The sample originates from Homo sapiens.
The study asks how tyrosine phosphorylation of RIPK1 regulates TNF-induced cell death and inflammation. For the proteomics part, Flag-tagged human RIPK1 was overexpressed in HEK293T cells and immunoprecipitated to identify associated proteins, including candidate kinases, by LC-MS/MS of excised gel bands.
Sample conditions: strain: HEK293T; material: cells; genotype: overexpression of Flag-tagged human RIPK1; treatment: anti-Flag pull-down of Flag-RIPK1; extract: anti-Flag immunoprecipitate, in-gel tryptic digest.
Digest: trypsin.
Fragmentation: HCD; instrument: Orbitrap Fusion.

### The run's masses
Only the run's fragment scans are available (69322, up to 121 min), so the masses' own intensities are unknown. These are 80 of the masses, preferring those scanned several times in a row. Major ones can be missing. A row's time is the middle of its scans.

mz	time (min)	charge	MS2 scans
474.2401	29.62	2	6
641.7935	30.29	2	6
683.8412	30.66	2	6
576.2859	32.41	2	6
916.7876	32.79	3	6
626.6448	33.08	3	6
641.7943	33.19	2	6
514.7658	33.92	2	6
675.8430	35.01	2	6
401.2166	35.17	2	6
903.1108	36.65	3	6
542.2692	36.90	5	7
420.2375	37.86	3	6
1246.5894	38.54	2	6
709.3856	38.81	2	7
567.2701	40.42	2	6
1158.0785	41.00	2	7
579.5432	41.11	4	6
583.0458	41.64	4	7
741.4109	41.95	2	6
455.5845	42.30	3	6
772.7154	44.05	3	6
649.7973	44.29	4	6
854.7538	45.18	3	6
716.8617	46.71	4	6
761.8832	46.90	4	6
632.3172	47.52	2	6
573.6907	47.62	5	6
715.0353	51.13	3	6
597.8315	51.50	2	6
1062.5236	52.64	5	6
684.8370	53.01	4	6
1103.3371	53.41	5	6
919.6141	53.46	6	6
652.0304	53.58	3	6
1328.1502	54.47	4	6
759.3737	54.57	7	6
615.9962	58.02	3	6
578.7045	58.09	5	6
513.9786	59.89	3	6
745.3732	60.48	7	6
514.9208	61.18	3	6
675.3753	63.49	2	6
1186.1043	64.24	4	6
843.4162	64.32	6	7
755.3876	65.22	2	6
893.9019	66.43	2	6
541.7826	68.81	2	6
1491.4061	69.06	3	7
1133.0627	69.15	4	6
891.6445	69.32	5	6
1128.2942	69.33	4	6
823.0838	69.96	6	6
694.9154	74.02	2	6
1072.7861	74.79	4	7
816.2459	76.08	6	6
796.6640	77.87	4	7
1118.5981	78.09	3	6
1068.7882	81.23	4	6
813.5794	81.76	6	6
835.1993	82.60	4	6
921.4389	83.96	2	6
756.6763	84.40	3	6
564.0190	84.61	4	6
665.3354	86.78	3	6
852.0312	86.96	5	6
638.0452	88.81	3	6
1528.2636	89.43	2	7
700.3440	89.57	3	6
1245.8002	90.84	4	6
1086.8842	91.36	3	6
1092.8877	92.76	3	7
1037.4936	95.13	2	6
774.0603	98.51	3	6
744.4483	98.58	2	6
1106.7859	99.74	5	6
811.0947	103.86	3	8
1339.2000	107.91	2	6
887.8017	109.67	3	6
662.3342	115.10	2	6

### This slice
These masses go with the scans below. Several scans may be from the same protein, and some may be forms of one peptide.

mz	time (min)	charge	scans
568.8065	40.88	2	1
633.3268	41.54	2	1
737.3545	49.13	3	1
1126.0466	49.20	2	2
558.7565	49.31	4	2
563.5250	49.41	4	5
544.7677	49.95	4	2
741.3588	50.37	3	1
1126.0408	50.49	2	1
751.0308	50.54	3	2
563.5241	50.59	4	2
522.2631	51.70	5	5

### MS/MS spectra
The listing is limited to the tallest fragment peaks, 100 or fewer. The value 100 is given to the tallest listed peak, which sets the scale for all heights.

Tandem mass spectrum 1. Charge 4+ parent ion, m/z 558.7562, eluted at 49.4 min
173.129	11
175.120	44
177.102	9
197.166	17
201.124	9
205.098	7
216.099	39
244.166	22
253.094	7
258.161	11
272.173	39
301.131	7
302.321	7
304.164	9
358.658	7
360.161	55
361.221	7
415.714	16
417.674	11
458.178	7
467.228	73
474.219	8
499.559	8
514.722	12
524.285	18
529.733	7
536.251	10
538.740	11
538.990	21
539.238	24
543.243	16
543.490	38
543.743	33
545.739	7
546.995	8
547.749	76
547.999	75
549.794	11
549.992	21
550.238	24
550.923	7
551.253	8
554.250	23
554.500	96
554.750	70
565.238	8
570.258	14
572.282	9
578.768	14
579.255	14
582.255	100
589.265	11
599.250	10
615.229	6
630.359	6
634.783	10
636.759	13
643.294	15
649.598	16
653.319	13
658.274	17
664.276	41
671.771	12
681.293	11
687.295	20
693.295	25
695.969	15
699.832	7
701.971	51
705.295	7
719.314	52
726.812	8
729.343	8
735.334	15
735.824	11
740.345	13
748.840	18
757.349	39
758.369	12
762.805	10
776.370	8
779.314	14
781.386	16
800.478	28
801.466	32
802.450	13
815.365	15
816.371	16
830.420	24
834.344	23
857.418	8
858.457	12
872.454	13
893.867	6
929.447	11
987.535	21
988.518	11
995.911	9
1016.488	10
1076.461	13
Proposed peptide: KLGFTQSQIDEIDHDYER with a calcium ion in place of two protons (+37.947 Da) (unlocalised) [very likely, 90%]
Protein: Receptor-interacting serine/threonine-protein kinase 1 (RIPK1, Q13546)
Matched peaks: y1 = 175.120; y2 = 304.164; y3 = 467.228; y4 = 582.255; y5 = 719.314; y5^2 = 360.161; y6 = 834.344; y6^2 = 417.674; y7^2 = 474.219; y8 = 1076.461; y8^2 = 538.740; y9^2 = 615.229; y10^2 = 671.771; y12^2 = 779.314; y14^2 = 893.867; y16^2 = 995.911; y16^3 = 664.276; y17^3 = 701.971; b10^2 = 578.768; b11^2 = 643.294; b12^2 = 699.832; b13^2 = 757.349; b14^3 = 550.923; b15^3 = 589.265; y8-H2O^2 = 529.733; b10-NH3^2 = 570.258; b11-NH3^2 = 634.783; b13-NH3^2 = 748.840; p-H2O^4 = 554.250; p-NH3^4 = 554.500; int GF-CO = 177.102; int GF = 205.098; int QS = 216.099; int DH = 253.094; b14^3+i = 551.253; p-NH3^4+i = 554.750

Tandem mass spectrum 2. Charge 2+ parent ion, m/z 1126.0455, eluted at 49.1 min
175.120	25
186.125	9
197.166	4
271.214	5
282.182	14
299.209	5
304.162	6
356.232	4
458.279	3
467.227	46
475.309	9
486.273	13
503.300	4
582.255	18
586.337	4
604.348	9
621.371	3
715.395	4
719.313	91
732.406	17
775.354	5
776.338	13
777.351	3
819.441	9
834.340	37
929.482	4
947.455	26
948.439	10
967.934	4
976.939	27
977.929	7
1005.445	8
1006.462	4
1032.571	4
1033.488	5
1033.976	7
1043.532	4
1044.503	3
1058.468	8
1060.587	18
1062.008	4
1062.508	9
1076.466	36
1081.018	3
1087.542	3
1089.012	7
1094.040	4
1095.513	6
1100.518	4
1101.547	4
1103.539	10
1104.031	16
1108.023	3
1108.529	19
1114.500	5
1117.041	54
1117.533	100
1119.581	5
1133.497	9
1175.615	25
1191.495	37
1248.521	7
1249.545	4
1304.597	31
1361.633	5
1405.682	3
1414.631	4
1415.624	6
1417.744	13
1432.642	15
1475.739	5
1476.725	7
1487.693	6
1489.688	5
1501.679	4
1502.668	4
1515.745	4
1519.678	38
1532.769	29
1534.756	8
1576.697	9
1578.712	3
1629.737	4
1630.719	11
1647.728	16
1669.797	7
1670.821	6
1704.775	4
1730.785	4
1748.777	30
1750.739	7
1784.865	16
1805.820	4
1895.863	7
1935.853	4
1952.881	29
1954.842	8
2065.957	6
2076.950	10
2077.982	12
Compared with scan 1, this peptide measures about 19.08 Da heavier. The peaks in common include scan 1's y1, y2, y3, y4, y5, y6 and y8.
Proposed peptide: K[Carbamidomethyl]LGFTQSQIDEIDHDYER [toss-up, 55%]; [Carbamidomethyl]-KLGFTQSQIDEIDHDYER [long shot, 35%]
The site of the modification is ambiguous.
Protein: Receptor-interacting serine/threonine-protein kinase 1 (RIPK1, Q13546)
Matched peaks (top candidate): y1 = 175.120; y2 = 304.162; y3 = 467.227; y4 = 582.255; y5 = 719.313; y6 = 834.340; y8 = 1076.466; y9 = 1191.495; y10 = 1304.597; y11 = 1432.642; y12 = 1519.678; y13 = 1647.728; y14 = 1748.777; y15 = 1895.863; y15^2 = 948.439; y16 = 1952.881; y16^2 = 976.939; y17 = 2065.957; y17^2 = 1033.488; b2 = 299.209; b3 = 356.232; b4 = 503.300; b5 = 604.348; b6 = 732.406; b7 = 819.441; b9 = 1060.587; b10 = 1175.615; b12 = 1417.744; b13 = 1532.769; b15 = 1784.865; b17 = 2076.950; y8-H2O = 1058.468; y11-H2O = 1414.631; y11-NH3 = 1415.624; y12-H2O = 1501.679; y12-NH3 = 1502.668; y13-H2O = 1629.737; y13-NH3 = 1630.719; y14-H2O = 1730.785; y16-NH3 = 1935.853; y16-H2O^2 = 967.934; b2-NH3 = 282.182; b4-NH3 = 486.273; b5-H2O = 586.337; b8-H2O = 929.482; b13-NH3 = 1515.745; a2 = 271.214; a4 = 475.309; p-H2O^2 = 1117.041; p-NH3^2 = 1117.533

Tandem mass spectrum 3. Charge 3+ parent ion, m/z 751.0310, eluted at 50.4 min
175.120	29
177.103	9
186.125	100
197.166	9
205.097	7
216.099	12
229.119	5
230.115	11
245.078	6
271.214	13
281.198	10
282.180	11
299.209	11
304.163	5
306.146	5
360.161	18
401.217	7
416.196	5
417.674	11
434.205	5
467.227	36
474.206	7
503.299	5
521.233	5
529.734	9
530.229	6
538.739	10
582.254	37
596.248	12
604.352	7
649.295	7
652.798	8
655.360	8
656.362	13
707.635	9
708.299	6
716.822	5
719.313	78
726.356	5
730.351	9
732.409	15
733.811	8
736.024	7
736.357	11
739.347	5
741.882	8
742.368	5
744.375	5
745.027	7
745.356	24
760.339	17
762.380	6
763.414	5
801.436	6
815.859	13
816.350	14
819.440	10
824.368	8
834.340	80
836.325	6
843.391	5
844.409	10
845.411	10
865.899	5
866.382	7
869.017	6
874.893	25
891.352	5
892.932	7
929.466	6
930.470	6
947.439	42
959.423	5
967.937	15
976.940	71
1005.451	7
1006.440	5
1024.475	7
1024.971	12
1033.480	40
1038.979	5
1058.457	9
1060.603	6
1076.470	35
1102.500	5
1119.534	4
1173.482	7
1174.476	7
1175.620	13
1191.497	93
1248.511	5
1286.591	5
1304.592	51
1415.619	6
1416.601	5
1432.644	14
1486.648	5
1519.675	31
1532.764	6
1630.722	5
Compared with scan 1, this peptide measures about 19.08 Da heavier. Shared peaks include that scan's y3, y4, y5, y5^2, y6, y6^2, y8 and y8^2.
Proposed peptide: K[Carbamidomethyl]LGFTQSQIDEIDHDYER [toss-up, 55%]; [Carbamidomethyl]-KLGFTQSQIDEIDHDYER [long shot, 30%]
The site of the modification is ambiguous.
Protein: Receptor-interacting serine/threonine-protein kinase 1 (RIPK1, Q13546)
Matched peaks (top candidate): y1 = 175.120; y2 = 304.163; y3 = 467.227; y4 = 582.254; y5 = 719.313; y5^2 = 360.161; y6 = 834.340; y6^2 = 417.674; y8 = 1076.470; y8^2 = 538.739; y9 = 1191.497; y9^2 = 596.248; y10 = 1304.592; y10^2 = 652.798; y11 = 1432.644; y11^2 = 716.822; y12 = 1519.675; y12^2 = 760.339; y13^2 = 824.368; y14^2 = 874.893; y16^2 = 976.940; y17^2 = 1033.480; b2 = 299.209; b4 = 503.299; b5 = 604.352; b6 = 732.409; b7 = 819.440; b10 = 1175.620; b13 = 1532.764; b15^2 = 892.932; b17^2 = 1038.979; y8-H2O = 1058.457; y8-H2O^2 = 529.734; y8-NH3^2 = 530.229; y9-H2O = 1173.482; y9-NH3 = 1174.476; y11-NH3 = 1415.619; y13-NH3 = 1630.722; y13-NH3^2 = 815.859; y14-H2O^2 = 865.899; y14-NH3^2 = 866.382; y16-H2O^2 = 967.937; y17-H2O^2 = 1024.475; y17-NH3^2 = 1024.971; b2-H2O = 281.198; b2-NH3 = 282.180; b7-H2O = 801.436; b7-H2O^2 = 401.217; b8-NH3 = 930.470; a2 = 271.214; p-H2O^3 = 745.027; p-NH3^3 = 745.356; int GF-CO = 177.103; int GF = 205.097; int QS = 216.099; int ID = 229.119; int TQ = 230.115; int DE = 245.078; int GFT = 306.146; int GFTQ = 434.205

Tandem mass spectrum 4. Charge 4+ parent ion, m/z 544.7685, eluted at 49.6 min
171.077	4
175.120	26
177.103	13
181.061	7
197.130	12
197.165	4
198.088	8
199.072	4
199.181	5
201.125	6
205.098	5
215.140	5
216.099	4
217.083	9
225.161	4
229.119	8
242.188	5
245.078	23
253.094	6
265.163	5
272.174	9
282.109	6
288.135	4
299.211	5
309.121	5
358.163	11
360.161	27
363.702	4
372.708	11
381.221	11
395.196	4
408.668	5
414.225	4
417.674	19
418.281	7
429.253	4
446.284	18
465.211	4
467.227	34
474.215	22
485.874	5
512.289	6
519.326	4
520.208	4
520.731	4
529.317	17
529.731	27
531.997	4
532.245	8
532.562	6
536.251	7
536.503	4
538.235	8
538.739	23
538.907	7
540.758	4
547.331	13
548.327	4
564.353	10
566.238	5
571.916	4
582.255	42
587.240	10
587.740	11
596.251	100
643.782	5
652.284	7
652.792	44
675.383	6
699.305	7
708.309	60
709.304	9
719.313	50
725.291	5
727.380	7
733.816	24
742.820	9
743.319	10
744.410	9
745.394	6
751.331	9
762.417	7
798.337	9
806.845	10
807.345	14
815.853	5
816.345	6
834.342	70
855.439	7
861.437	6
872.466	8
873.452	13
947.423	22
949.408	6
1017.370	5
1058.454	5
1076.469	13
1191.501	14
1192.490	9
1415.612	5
Relative to scan 1, the neutral mass is about 55.95 Da lighter. The peaks in common include that scan's y4, y5, y5^2, y6, y6^2, y7^2, y8 and y8^2. Moved by the same mass, divided by the ion's charge: scan 1's y12^2 to 751.331.
Proposed peptide: KLGFTQS[Dehydrated]QIDEIDHDYER [very likely, 85%]
Protein: Receptor-interacting serine/threonine-protein kinase 1 (RIPK1, Q13546)
Matched peaks: y1 = 175.120; y3 = 467.227; y4 = 582.255; y5 = 719.313; y5^2 = 360.161; y6 = 834.342; y6^2 = 417.674; y7 = 947.423; y7^2 = 474.215; y8 = 1076.469; y8^2 = 538.739; y9 = 1191.501; y9^2 = 596.251; y10^2 = 652.792; y12^2 = 751.331; b2 = 242.188; b3 = 299.211; b4 = 446.284; b5 = 547.331; b6 = 675.383; b7 = 744.410; b7^2 = 372.708; b8 = 872.466; y6-H2O^2 = 408.668; y7-H2O^2 = 465.211; y8-H2O = 1058.454; y8-H2O^2 = 529.731; y9-H2O^2 = 587.240; y9-NH3^2 = 587.740; y10-H2O^2 = 643.782; y11-NH3 = 1415.612; y11-NH3^2 = 708.309; y12-NH3^2 = 742.820; y13-NH3^2 = 806.845; b2-NH3 = 225.161; b4-NH3 = 429.253; b5-H2O = 529.317; b5-H2O^2 = 265.163; b7-NH3 = 727.380; b7-H2O^2 = 363.702; b8-NH3 = 855.439; a4 = 418.281; int GF-CO = 177.103; int QS[Dehydrated] = 198.088; int ID-CO = 201.125; int GF = 205.098; int DE-CO = 217.083; int ID = 229.119; int DE = 245.078; int DH = 253.094; int IDE = 358.163; y12-NH3^2+i = 743.319; y13-NH3^2+i = 807.345

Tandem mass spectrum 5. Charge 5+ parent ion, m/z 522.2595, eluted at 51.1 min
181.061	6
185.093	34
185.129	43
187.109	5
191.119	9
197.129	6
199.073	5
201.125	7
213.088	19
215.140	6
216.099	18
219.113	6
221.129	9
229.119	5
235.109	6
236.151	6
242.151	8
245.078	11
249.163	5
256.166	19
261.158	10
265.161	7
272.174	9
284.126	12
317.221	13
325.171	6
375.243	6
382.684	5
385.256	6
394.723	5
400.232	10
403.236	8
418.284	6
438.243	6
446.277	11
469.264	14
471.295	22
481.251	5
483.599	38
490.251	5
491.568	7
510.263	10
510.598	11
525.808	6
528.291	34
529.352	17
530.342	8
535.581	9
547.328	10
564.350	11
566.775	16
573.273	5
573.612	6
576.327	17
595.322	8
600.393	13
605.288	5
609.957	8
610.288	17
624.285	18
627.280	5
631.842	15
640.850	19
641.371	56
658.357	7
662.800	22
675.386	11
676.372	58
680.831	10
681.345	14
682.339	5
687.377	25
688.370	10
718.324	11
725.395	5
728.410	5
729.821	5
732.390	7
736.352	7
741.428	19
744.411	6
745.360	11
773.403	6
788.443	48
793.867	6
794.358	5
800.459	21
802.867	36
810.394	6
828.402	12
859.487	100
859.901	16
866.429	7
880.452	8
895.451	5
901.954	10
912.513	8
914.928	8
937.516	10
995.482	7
Relative to scan 4, the neutral mass is about 431.22 Da heavier. The peaks in common include scan 4's b4, b5 and b6.
Proposed peptide: KLGFTQSQIDEIDHDYERDGLK [near certain, 99%]
Protein: Receptor-interacting serine/threonine-protein kinase 1 (RIPK1, Q13546)
Matched peaks: y3 = 317.221; y7 = 880.452; y8 = 995.482; y9^2 = 566.775; y10^2 = 624.285; y11^2 = 680.831; y12^2 = 745.360; y13^2 = 802.867; y13^3 = 535.581; y14^3 = 573.273; b4 = 446.277; b5 = 547.328; b6 = 675.386; y12-H2O^2 = 736.352; y13-H2O^2 = 793.867; y13-NH3^2 = 794.358; y15-NH3^2 = 914.928; b5-H2O^2 = 265.161; b6-NH3 = 658.357; b7-H2O = 744.411; a4 = 418.284; y14^3+i = 573.612
Looks chimeric with: AIAFLQQPR/2 at m/z 522.31, with b2 = 185.129; b3 = 256.166; y2 = 272.174; y3 = 400.232; b4 = 403.236; y4 = 528.291; y5 = 641.371; y6 = 788.443; y7 = 859.487

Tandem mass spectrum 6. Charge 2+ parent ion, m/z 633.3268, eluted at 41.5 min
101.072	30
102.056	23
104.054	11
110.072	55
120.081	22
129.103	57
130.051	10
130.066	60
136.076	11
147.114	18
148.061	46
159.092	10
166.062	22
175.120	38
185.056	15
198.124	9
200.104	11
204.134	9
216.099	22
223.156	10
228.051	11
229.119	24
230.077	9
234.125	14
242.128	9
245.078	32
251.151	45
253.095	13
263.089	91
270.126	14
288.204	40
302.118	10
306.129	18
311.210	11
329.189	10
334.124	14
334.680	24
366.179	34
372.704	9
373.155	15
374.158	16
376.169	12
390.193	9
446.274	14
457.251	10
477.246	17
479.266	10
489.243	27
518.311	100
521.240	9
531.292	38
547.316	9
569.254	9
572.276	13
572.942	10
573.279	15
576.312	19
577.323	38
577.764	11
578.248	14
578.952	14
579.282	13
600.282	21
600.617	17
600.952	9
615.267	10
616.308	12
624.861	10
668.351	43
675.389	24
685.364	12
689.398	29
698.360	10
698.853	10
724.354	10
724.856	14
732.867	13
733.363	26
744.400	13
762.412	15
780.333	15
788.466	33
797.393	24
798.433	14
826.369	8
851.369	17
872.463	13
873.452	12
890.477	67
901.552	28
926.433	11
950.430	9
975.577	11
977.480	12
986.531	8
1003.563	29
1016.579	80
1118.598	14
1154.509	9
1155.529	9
Against scan 5, the neutral mass is about 1341.62 Da lighter. Shared peaks include scan 5's b4, b5 and b6.
Proposed peptide: KLGFTQSQIDE [near certain, 99%]
Protein: Receptor-interacting serine/threonine-protein kinase 1 (RIPK1, Q13546)
Matched peaks: y1 = 148.061; y2 = 263.089; y3 = 376.169; b4 = 446.274; b5 = 547.316; b6 = 675.389; b7 = 762.412; b8 = 890.477; b9 = 1003.563; b10 = 1118.598; y1-H2O = 130.051; y2-H2O = 245.078; b6-H2O^2 = 329.189; b7-H2O = 744.400; b7-H2O^2 = 372.704; b8-H2O = 872.463; b8-NH3 = 873.452; b9-NH3 = 986.531; immonium Q = 101.072; immonium E = 102.056; immonium F = 120.081

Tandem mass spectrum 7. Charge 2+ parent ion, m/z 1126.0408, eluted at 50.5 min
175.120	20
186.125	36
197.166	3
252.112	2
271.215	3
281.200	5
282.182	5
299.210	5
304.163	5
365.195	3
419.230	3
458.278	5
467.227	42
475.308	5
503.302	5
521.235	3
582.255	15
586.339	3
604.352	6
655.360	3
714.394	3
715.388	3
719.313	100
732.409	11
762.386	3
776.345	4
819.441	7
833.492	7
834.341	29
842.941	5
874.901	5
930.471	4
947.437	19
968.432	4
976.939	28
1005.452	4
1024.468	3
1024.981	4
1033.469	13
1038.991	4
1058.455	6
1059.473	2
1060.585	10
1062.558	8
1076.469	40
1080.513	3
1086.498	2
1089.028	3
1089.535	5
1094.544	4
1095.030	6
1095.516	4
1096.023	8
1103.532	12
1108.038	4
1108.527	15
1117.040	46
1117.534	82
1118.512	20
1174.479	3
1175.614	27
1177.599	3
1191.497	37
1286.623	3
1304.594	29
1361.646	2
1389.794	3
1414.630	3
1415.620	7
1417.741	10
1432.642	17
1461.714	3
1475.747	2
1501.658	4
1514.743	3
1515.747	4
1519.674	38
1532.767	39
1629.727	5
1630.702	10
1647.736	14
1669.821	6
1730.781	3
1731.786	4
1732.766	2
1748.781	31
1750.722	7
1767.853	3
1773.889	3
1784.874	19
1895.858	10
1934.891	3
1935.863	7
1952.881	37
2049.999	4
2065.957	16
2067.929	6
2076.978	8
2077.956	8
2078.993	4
Proposed peptide: [Carbamidomethyl]-KLGFTQSQIDEIDHDYER [toss-up, 45%]; K[Carbamidomethyl]LGFTQSQIDEIDHDYER [toss-up, 45%]
The site of the modification is ambiguous.
Protein: Receptor-interacting serine/threonine-protein kinase 1 (RIPK1, Q13546)
Matched peaks (top candidate): y1 = 175.120; y2 = 304.163; y3 = 467.227; y4 = 582.255; y5 = 719.313; y6 = 834.341; y7 = 947.437; y8 = 1076.469; y9 = 1191.497; y10 = 1304.594; y11 = 1432.642; y12 = 1519.674; y13 = 1647.736; y14 = 1748.781; y14^2 = 874.901; y15 = 1895.858; y16 = 1952.881; y16^2 = 976.939; y17 = 2065.957; b1 = 186.125; b2 = 299.210; b4 = 503.302; b5 = 604.352; b6 = 732.409; b7 = 819.441; b9 = 1060.585; b10 = 1175.614; b12 = 1417.741; b13 = 1532.767; b14 = 1669.821; b15 = 1784.874; b17 = 2076.978; b17^2 = 1038.991; y8-H2O = 1058.455; y9-NH3 = 1174.479; y11-H2O = 1414.630; y11-NH3 = 1415.620; y12-H2O = 1501.658; y13-H2O = 1629.727; y13-NH3 = 1630.702; y14-H2O = 1730.781; y16-NH3 = 1935.863; y16-NH3^2 = 968.432; y17-H2O^2 = 1024.468; b2-H2O = 281.200; b2-NH3 = 282.182; b5-H2O = 586.339; b6-H2O = 714.394; b6-NH3 = 715.388; b8-NH3 = 930.471; b13-H2O = 1514.743; b13-NH3 = 1515.747; a2 = 271.215; a4 = 475.308; p-H2O^2 = 1117.040; p-NH3^2 = 1117.534; int LGFT = 419.230; y14-H2O+i = 1731.786

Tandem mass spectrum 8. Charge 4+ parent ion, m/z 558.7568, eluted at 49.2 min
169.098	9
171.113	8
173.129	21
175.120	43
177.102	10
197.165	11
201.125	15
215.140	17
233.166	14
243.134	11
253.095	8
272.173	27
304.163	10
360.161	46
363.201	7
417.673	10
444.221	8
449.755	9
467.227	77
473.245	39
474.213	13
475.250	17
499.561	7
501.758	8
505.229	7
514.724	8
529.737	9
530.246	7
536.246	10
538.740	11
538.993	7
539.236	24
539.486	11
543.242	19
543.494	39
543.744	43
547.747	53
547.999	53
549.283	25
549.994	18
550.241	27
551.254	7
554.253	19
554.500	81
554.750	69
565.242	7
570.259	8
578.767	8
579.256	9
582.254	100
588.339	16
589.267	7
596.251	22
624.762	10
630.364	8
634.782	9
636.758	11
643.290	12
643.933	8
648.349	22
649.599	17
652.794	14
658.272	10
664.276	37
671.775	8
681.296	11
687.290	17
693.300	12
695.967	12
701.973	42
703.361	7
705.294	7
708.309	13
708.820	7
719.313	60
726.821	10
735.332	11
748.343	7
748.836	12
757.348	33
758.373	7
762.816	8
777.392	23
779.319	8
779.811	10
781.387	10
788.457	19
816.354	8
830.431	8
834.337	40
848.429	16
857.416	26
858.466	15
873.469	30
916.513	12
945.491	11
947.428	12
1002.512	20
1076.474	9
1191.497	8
The same precursor as scan 1 and at about the same time. The peaks in common include scan 1's y6^2, y7^2, y8, y8^2, y10^2, y12^2, y16^3 and y17^3.
Proposed peptide: KLGFTQSQIDEIDHDYER with a calcium ion in place of two protons (+37.947 Da); the site is not settled [very likely, 90%]
Protein: Receptor-interacting serine/threonine-protein kinase 1 (RIPK1, Q13546)
Matched peaks: y1 = 175.120; y2 = 304.163; y3 = 467.227; y4 = 582.254; y5 = 719.313; y5^2 = 360.161; y6 = 834.337; y6^2 = 417.673; y7 = 947.428; y7^2 = 474.213; y8 = 1076.474; y8^2 = 538.740; y10^2 = 671.775; y12^2 = 779.319; y14^3 = 596.251; y16^3 = 664.276; y17^3 = 701.973; b10^2 = 578.767; b11^2 = 643.290; b13^2 = 757.348; b15^3 = 589.267; y8-H2O^2 = 529.737; b10-NH3^2 = 570.259; b11-NH3^2 = 634.782; b13-H2O^2 = 748.343; b13-NH3^2 = 748.836; p-H2O^4 = 554.253; p-NH3^4 = 554.500; p-NH3^4+i = 554.750

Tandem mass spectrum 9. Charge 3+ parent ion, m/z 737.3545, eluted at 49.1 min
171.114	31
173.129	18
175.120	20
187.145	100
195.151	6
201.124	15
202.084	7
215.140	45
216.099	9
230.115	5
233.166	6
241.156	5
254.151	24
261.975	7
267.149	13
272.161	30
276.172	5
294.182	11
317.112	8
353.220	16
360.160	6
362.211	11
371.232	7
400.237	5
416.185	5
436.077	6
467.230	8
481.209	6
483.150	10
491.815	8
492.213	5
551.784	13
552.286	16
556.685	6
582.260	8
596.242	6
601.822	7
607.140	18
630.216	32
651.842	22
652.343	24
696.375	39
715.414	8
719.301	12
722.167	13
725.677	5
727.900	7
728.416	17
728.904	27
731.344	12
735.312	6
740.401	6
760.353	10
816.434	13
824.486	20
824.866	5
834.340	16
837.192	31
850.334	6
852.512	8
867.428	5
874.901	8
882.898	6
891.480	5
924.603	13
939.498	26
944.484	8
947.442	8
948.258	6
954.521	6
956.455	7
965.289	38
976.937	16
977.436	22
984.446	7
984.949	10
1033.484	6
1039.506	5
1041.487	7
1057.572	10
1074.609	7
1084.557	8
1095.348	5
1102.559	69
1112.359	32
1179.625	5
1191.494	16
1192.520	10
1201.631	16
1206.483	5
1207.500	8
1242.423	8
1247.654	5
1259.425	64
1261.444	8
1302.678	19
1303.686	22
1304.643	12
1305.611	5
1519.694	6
Proposed peptide: unknown

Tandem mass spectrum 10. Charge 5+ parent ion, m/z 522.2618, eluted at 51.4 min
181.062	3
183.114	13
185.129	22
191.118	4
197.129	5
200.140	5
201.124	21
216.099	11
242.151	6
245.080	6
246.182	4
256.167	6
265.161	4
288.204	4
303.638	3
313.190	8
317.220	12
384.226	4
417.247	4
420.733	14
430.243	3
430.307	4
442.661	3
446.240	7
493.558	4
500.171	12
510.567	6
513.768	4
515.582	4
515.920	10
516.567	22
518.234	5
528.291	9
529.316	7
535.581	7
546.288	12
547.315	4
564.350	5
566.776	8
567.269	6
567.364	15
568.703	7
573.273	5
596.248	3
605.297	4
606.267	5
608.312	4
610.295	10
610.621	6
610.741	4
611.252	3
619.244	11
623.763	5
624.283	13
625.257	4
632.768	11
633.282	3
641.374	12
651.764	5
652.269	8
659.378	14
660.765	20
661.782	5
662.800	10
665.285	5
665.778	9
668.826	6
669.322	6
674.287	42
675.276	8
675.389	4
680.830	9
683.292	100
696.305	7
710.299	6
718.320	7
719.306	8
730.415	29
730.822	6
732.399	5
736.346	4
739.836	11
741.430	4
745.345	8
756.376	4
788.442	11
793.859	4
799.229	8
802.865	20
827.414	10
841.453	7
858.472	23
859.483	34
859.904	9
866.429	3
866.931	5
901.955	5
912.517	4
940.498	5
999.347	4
The same precursor as scan 5 and at about the same time. The peaks in common include scan 5's y3, y9^2, y10^2, y11^2, y12^2, y13^2, y13^3 and y14^3.
Proposed peptide: KLGFTQSQIDEIDHDYERDGLK [very likely, 90%]
Protein: Receptor-interacting serine/threonine-protein kinase 1 (RIPK1, Q13546)
Matched peaks: y3 = 317.220; y9^2 = 566.776; y10^2 = 624.283; y11^2 = 680.830; y12^2 = 745.345; y13^2 = 802.865; y13^3 = 535.581; y14^3 = 573.273; b5 = 547.315; b6 = 675.389; y12-H2O^2 = 736.346; y13-H2O^2 = 793.859; b5-H2O = 529.316; b5-H2O^2 = 265.161
Looks chimeric with: AIAFLQQPR/2 at m/z 522.31, with b2 = 185.129; b3 = 256.167; y4 = 528.291; y5 = 641.374; y6 = 788.442; y7 = 859.483

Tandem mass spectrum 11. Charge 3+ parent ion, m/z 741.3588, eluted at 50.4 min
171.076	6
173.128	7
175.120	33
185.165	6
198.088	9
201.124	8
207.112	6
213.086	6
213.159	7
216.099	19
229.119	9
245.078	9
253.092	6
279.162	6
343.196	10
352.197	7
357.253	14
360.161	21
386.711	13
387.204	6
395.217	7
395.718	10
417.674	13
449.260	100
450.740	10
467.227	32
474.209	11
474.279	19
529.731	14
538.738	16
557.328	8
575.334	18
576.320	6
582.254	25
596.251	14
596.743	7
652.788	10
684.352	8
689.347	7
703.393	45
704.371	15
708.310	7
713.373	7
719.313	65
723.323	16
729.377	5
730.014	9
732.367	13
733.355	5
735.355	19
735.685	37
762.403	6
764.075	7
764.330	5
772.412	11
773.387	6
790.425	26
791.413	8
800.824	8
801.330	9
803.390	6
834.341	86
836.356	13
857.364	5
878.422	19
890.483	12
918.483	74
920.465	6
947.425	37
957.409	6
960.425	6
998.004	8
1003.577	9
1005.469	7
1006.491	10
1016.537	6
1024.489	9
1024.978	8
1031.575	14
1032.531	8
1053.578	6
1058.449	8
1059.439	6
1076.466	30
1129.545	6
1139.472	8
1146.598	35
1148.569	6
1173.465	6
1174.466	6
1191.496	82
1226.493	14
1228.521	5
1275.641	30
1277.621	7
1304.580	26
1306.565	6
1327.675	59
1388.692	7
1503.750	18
Compared with scan 1, this peptide measures about 9.94 Da lighter. Recurring here: that scan's y4, y5, y5^2, y6, y6^2, y7^2, y8 and y8^2.
Proposed peptide: [Formyl]-KLGFTQSQIDEIDHDYER [toss-up, 55%]; KLGFT[Formyl]QSQIDEIDHDYER [long shot, 20%]; KLGFTQS[Formyl]QIDEIDHDYER [long shot, 5%]
The site of the modification is ambiguous.
Protein: Receptor-interacting serine/threonine-protein kinase 1 (RIPK1, Q13546), if the peptide is right
Matched peaks (top candidate): y1 = 175.120; y3 = 467.227; y4 = 582.254; y5 = 719.313; y5^2 = 360.161; y6 = 834.341; y6^2 = 417.674; y7 = 947.425; y7^2 = 474.209; y8 = 1076.466; y8^2 = 538.738; y9 = 1191.496; y9^2 = 596.251; y10 = 1304.580; y10^2 = 652.788; b4 = 474.279; b6^2 = 352.197; b7 = 790.425; b8 = 918.483; b10 = 1146.598; b11 = 1275.641; b12 = 1388.692; b13 = 1503.750; b15^2 = 878.422; y8-H2O = 1058.449; y8-NH3 = 1059.439; y8-H2O^2 = 529.731; y9-NH3 = 1174.466; y11-NH3^2 = 708.310; y17-H2O^2 = 1024.489; y17-NH3^2 = 1024.978; b5-H2O^2 = 279.162; b7-H2O = 772.412; b7-NH3 = 773.387; b8-H2O^2 = 450.740; b10-NH3 = 1129.545; a8 = 890.483; p-H2O^3 = 735.355; p-NH3^3 = 735.685; int QS-H2O = 198.088; int ID-CO = 201.124; int QS = 216.099; int ID = 229.119; int DE = 245.078; int DH = 253.092

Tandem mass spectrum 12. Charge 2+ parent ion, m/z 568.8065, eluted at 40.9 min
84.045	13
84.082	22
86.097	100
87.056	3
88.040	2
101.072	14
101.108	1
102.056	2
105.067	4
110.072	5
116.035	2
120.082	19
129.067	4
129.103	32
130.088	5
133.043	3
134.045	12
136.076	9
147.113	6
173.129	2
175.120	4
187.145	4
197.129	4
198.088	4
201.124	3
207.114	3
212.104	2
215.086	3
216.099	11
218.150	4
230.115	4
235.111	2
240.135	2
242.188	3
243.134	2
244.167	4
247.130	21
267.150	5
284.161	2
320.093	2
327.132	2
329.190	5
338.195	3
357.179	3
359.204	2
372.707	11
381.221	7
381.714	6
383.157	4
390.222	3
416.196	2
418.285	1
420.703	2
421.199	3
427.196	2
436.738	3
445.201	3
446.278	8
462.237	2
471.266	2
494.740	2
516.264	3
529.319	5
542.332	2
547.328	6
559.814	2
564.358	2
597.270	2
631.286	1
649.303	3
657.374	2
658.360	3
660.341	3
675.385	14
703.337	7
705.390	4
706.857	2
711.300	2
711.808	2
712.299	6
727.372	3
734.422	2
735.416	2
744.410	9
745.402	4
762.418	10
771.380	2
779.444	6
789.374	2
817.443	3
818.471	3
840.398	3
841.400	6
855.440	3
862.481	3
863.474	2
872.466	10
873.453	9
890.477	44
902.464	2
Against scan 6, this peptide measures about 129.04 Da lighter. The peaks in common include that scan's b4, b5, b6, b7 and b8. Shifted by that mass: that scan's y2 to 134.045 (y1 here), y3 to 247.130 (y2 here).
Proposed peptide: KLGFTQSQID [near certain, 99%]
Protein: Receptor-interacting serine/threonine-protein kinase 1 (RIPK1, Q13546)
Matched peaks: y1 = 134.045; y2 = 247.130; b2 = 242.188; b4 = 446.278; b5 = 547.328; b6 = 675.385; b6^2 = 338.195; b7 = 762.418; b7^2 = 381.714; b8 = 890.477; y1-H2O = 116.035; y3-H2O = 357.179; b5-H2O = 529.319; b6-H2O = 657.374; b6-NH3 = 658.360; b6-H2O^2 = 329.190; b7-H2O = 744.410; b7-H2O^2 = 372.707; b8-H2O = 872.466; b8-NH3 = 873.453; b8-H2O^2 = 436.738; a1 = 101.108; a4 = 418.285; a7 = 734.422; a8 = 862.481; int QS-H2O = 198.088; int TQ-H2O = 212.104; int QS = 216.099; int TQ = 230.115; immonium Q-NH3 = 84.045; immonium K-NH3 = 84.082; immonium L/I = 86.097; immonium D = 88.040; immonium Q = 101.072; immonium F = 120.082

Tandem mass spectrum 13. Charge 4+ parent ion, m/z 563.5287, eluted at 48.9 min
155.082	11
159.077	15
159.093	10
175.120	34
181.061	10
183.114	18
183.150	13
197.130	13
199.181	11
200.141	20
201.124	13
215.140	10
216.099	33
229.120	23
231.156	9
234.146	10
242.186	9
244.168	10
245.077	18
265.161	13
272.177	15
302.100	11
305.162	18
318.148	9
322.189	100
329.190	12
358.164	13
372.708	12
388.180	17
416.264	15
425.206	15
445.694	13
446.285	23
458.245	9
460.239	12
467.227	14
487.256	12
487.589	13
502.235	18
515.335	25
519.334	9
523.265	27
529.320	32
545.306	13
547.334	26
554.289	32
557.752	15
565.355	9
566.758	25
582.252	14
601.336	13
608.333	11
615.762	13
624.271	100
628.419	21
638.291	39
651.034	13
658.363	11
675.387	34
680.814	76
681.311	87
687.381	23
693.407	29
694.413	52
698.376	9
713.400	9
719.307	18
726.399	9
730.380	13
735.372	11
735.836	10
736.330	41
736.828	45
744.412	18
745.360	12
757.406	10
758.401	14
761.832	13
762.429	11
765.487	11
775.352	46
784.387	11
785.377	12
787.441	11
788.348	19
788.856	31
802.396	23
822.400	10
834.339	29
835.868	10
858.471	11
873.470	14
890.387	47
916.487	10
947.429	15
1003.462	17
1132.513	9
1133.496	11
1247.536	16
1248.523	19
Against scan 8, the neutral mass is about 19.09 Da heavier. Shared peaks include scan 8's y1, y3, y4, y5, y6 and y7. Shifted by that mass, divided by the ion's charge: scan 8's y10^2 to 681.311, y12^2 to 788.856.
Proposed peptide: KLGFTQSQIDE[Carbamidomethyl]IDHDYER [likely, 80%]; KLGFTQSQID[Carbamidomethyl]EIDHDYER [long shot, 5%]
The site of the modification is ambiguous.
Protein: Receptor-interacting serine/threonine-protein kinase 1 (RIPK1, Q13546)
Matched peaks (top candidate): y1 = 175.120; y3 = 467.227; y4 = 582.252; y5 = 719.307; y6 = 834.339; y7 = 947.429; y8 = 1133.496; y9 = 1248.523; y10^2 = 681.311; y12^2 = 788.856; b2 = 242.186; b4 = 446.285; b5 = 547.334; b6 = 675.387; b7 = 762.429; y9-H2O^2 = 615.762; y11-H2O^2 = 736.330; y11-NH3^2 = 736.828; b5-H2O = 529.320; b5-H2O^2 = 265.161; b6-NH3 = 658.363; b6-H2O^2 = 329.190; b7-H2O = 744.412; b7-H2O^2 = 372.708; b8-NH3 = 873.470; a5 = 519.334

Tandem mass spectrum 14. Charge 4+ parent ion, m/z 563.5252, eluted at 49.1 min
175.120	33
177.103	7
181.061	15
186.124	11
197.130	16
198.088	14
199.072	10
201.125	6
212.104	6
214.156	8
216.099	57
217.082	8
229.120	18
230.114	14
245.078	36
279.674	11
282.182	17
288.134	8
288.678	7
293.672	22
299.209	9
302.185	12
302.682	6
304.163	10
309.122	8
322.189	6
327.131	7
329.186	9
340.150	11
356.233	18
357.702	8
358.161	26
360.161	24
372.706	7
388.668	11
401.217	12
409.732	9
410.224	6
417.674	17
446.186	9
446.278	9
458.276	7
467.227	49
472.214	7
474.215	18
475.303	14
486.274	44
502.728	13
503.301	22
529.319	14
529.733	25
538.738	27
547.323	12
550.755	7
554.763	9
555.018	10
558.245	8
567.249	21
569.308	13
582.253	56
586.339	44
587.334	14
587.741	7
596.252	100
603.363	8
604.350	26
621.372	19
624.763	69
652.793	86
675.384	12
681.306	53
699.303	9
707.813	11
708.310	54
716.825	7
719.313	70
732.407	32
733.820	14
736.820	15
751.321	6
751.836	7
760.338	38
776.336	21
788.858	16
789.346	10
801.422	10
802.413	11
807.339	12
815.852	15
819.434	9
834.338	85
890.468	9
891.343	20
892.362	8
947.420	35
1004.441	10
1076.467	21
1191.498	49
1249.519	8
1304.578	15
Against scan 8, the neutral mass is about 19.07 Da heavier. Recurring here: that scan's y5, y5^2, y6, y6^2, y7, y7^2, y8 and y8^2.
Proposed peptide: [Carbamidomethyl]-KLGFTQSQIDEIDHDYER [toss-up, 55%]; K[Carbamidomethyl]LGFTQSQIDEIDHDYER [long shot, 35%]
The site of the modification is ambiguous.
Protein: Receptor-interacting serine/threonine-protein kinase 1 (RIPK1, Q13546)
Matched peaks (top candidate): y1 = 175.120; y2 = 304.163; y3 = 467.227; y4 = 582.253; y5 = 719.313; y5^2 = 360.161; y6 = 834.338; y6^2 = 417.674; y7 = 947.420; y7^2 = 474.215; y8 = 1076.467; y8^2 = 538.738; y9 = 1191.498; y9^2 = 596.252; y10 = 1304.578; y10^2 = 652.793; y11^2 = 716.825; y12^2 = 760.338; b1 = 186.124; b2 = 299.209; b3 = 356.233; b4 = 503.301; b5 = 604.350; b6 = 732.407; b7 = 819.434; b7^2 = 410.224; y8-H2O^2 = 529.733; y9-NH3^2 = 587.741; y11-H2O^2 = 707.813; y11-NH3^2 = 708.310; y13-NH3^2 = 815.852; b2-NH3 = 282.182; b4-NH3 = 486.274; b5-H2O = 586.339; b5-H2O^2 = 293.672; b6-H2O^2 = 357.702; b7-H2O = 801.422; b7-NH3 = 802.413; b7-H2O^2 = 401.217; a4 = 475.303; int QS-H2O = 198.088; int ID-CO = 201.125; int TQ-H2O = 212.104; int QS = 216.099; int DE-CO = 217.082; int ID = 229.120; int TQ = 230.114; int DE = 245.078; int SQI = 329.186; int IDE-H2O = 340.150; int IDE = 358.161

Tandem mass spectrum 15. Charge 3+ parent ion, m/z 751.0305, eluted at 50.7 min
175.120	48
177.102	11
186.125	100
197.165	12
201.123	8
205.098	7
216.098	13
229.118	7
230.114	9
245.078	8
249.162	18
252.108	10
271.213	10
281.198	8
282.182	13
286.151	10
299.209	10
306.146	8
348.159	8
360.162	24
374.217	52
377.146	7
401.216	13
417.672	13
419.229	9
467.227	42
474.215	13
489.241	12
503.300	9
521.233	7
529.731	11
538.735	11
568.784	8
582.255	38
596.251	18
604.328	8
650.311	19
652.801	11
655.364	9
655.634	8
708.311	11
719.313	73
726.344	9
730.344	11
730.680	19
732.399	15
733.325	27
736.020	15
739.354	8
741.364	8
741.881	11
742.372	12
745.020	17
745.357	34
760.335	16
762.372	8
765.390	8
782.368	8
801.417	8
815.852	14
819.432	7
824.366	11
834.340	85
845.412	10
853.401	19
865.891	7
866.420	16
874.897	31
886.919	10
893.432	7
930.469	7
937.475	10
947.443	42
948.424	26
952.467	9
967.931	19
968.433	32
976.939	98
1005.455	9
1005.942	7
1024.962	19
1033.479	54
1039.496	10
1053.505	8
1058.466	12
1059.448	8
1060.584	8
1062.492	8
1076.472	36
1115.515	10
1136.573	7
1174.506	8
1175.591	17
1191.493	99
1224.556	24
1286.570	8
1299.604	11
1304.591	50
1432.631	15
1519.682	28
Compared with scan 8, this peptide measures about 19.07 Da heavier. Shared peaks include that scan's y4, y5, y5^2, y6, y6^2, y7^2, y8 and y8^2.
Proposed peptide: K[Carbamidomethyl]LGFTQSQIDEIDHDYER [likely, 70%]; [Carbamidomethyl]-KLGFTQSQIDEIDHDYER [long shot, 20%]
The site of the modification is ambiguous.
Protein: Receptor-interacting serine/threonine-protein kinase 1 (RIPK1, Q13546)
Matched peaks (top candidate): y1 = 175.120; y3 = 467.227; y4 = 582.255; y5 = 719.313; y5^2 = 360.162; y6 = 834.340; y6^2 = 417.672; y7^2 = 474.215; y8 = 1076.472; y8^2 = 538.735; y9 = 1191.493; y9^2 = 596.251; y10 = 1304.591; y10^2 = 652.801; y11 = 1432.631; y12 = 1519.682; y12^2 = 760.335; y13^2 = 824.366; y14^2 = 874.897; y15^2 = 948.424; y16^2 = 976.939; y17^2 = 1033.479; b2 = 299.209; b4 = 503.300; b6 = 732.399; b7 = 819.432; b9 = 1060.584; b10 = 1175.591; y2-H2O = 286.151; y8-H2O = 1058.466; y8-NH3 = 1059.448; y8-H2O^2 = 529.731; y10-H2O = 1286.570; y11-NH3^2 = 708.311; y13-NH3^2 = 815.852; y14-H2O^2 = 865.891; y16-H2O^2 = 967.931; y16-NH3^2 = 968.433; y17-NH3^2 = 1024.962; b2-H2O = 281.198; b2-NH3 = 282.182; b7-H2O = 801.417; b7-H2O^2 = 401.216; b8-NH3 = 930.469; a2 = 271.213; p-H2O^3 = 745.020; p-NH3^3 = 745.357; int GF-CO = 177.102; int ID-CO = 201.123; int GF = 205.098; int QS = 216.098; int ID = 229.118; int TQ = 230.114; int DE = 245.078; int GFT = 306.146; int LGFT = 419.229

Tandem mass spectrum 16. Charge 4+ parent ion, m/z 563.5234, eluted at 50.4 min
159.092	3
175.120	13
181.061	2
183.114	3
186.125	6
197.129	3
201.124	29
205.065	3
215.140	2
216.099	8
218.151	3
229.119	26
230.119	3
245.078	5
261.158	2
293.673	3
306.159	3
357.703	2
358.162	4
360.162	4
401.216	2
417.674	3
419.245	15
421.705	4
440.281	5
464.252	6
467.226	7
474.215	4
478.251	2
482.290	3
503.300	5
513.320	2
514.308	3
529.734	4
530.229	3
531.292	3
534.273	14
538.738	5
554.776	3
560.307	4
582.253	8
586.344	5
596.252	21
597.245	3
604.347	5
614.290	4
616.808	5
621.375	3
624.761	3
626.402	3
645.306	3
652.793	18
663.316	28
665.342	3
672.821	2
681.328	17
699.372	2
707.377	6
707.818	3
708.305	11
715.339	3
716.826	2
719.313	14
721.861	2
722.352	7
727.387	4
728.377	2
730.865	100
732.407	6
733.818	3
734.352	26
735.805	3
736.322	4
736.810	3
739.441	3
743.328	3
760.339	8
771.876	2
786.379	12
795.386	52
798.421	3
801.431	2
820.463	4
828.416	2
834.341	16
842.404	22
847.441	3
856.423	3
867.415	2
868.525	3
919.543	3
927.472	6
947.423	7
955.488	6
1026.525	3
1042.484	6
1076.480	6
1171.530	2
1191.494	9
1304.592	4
Compared with scan 8, this peptide measures about 19.07 Da heavier. Recurring here: scan 8's y4, y5, y5^2, y6, y6^2, y7, y7^2 and y8^2.
Proposed peptide: K[Carbamidomethyl]LGFTQSQIDEIDHDYER [toss-up, 60%]; [Carbamidomethyl]-KLGFTQSQIDEIDHDYER [long shot, 30%]
The site of the modification is ambiguous.
Protein: Receptor-interacting serine/threonine-protein kinase 1 (RIPK1, Q13546)
Matched peaks (top candidate): y1 = 175.120; y3 = 467.226; y4 = 582.253; y5 = 719.313; y5^2 = 360.162; y6 = 834.341; y6^2 = 417.674; y7 = 947.423; y7^2 = 474.215; y8^2 = 538.738; y9 = 1191.494; y9^2 = 596.252; y10^2 = 652.793; y11^2 = 716.826; y12^2 = 760.339; b4 = 503.300; b5 = 604.347; b6 = 732.407; y8-H2O^2 = 529.734; y8-NH3^2 = 530.229; y11-H2O^2 = 707.818; y11-NH3^2 = 708.305; b5-H2O^2 = 293.673; b6-H2O^2 = 357.703; b7-H2O = 801.431; b7-H2O^2 = 401.216; int IDE = 358.162

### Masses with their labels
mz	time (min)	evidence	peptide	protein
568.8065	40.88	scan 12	KLGFTQSQID	RIPK1
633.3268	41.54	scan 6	KLGFTQSQIDE	RIPK1
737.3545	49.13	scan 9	not assigned	-
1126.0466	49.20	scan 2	K[Carbamidomethyl]LGFTQSQIDEIDHDYER (site uncertain)	RIPK1
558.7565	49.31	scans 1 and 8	KLGFTQSQIDEIDHDYER and a calcium ion in place of two protons (+37.947 Da), position not fixed by the fragments	RIPK1
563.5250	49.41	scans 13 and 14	KLGFTQSQIDE[Carbamidomethyl]IDHDYER (site uncertain)	RIPK1
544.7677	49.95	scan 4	KLGFTQS[Dehydrated]QIDEIDHDYER	RIPK1
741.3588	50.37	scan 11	[Formyl]-KLGFTQSQIDEIDHDYER (uncertain)	RIPK1, if the peptide is right
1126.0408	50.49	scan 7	[Carbamidomethyl]-KLGFTQSQIDEIDHDYER (site uncertain)	RIPK1
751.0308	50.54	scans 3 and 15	K[Carbamidomethyl]LGFTQSQIDEIDHDYER (site uncertain)	RIPK1
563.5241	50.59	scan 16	K[Carbamidomethyl]LGFTQSQIDEIDHDYER (site uncertain)	RIPK1
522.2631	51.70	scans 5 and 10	KLGFTQSQIDEIDHDYERDGLK	RIPK1

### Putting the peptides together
- Scans 1, 2, 3, 4, 5, 6, 7, 8, 10, 12, 13, 14, 15 and 16: 4 peptides of Receptor-interacting serine/threonine-protein kinase 1 (RIPK1, Q13546). These scans cover residues 604-625 of its 671 residues. Scan 11 may belong here too.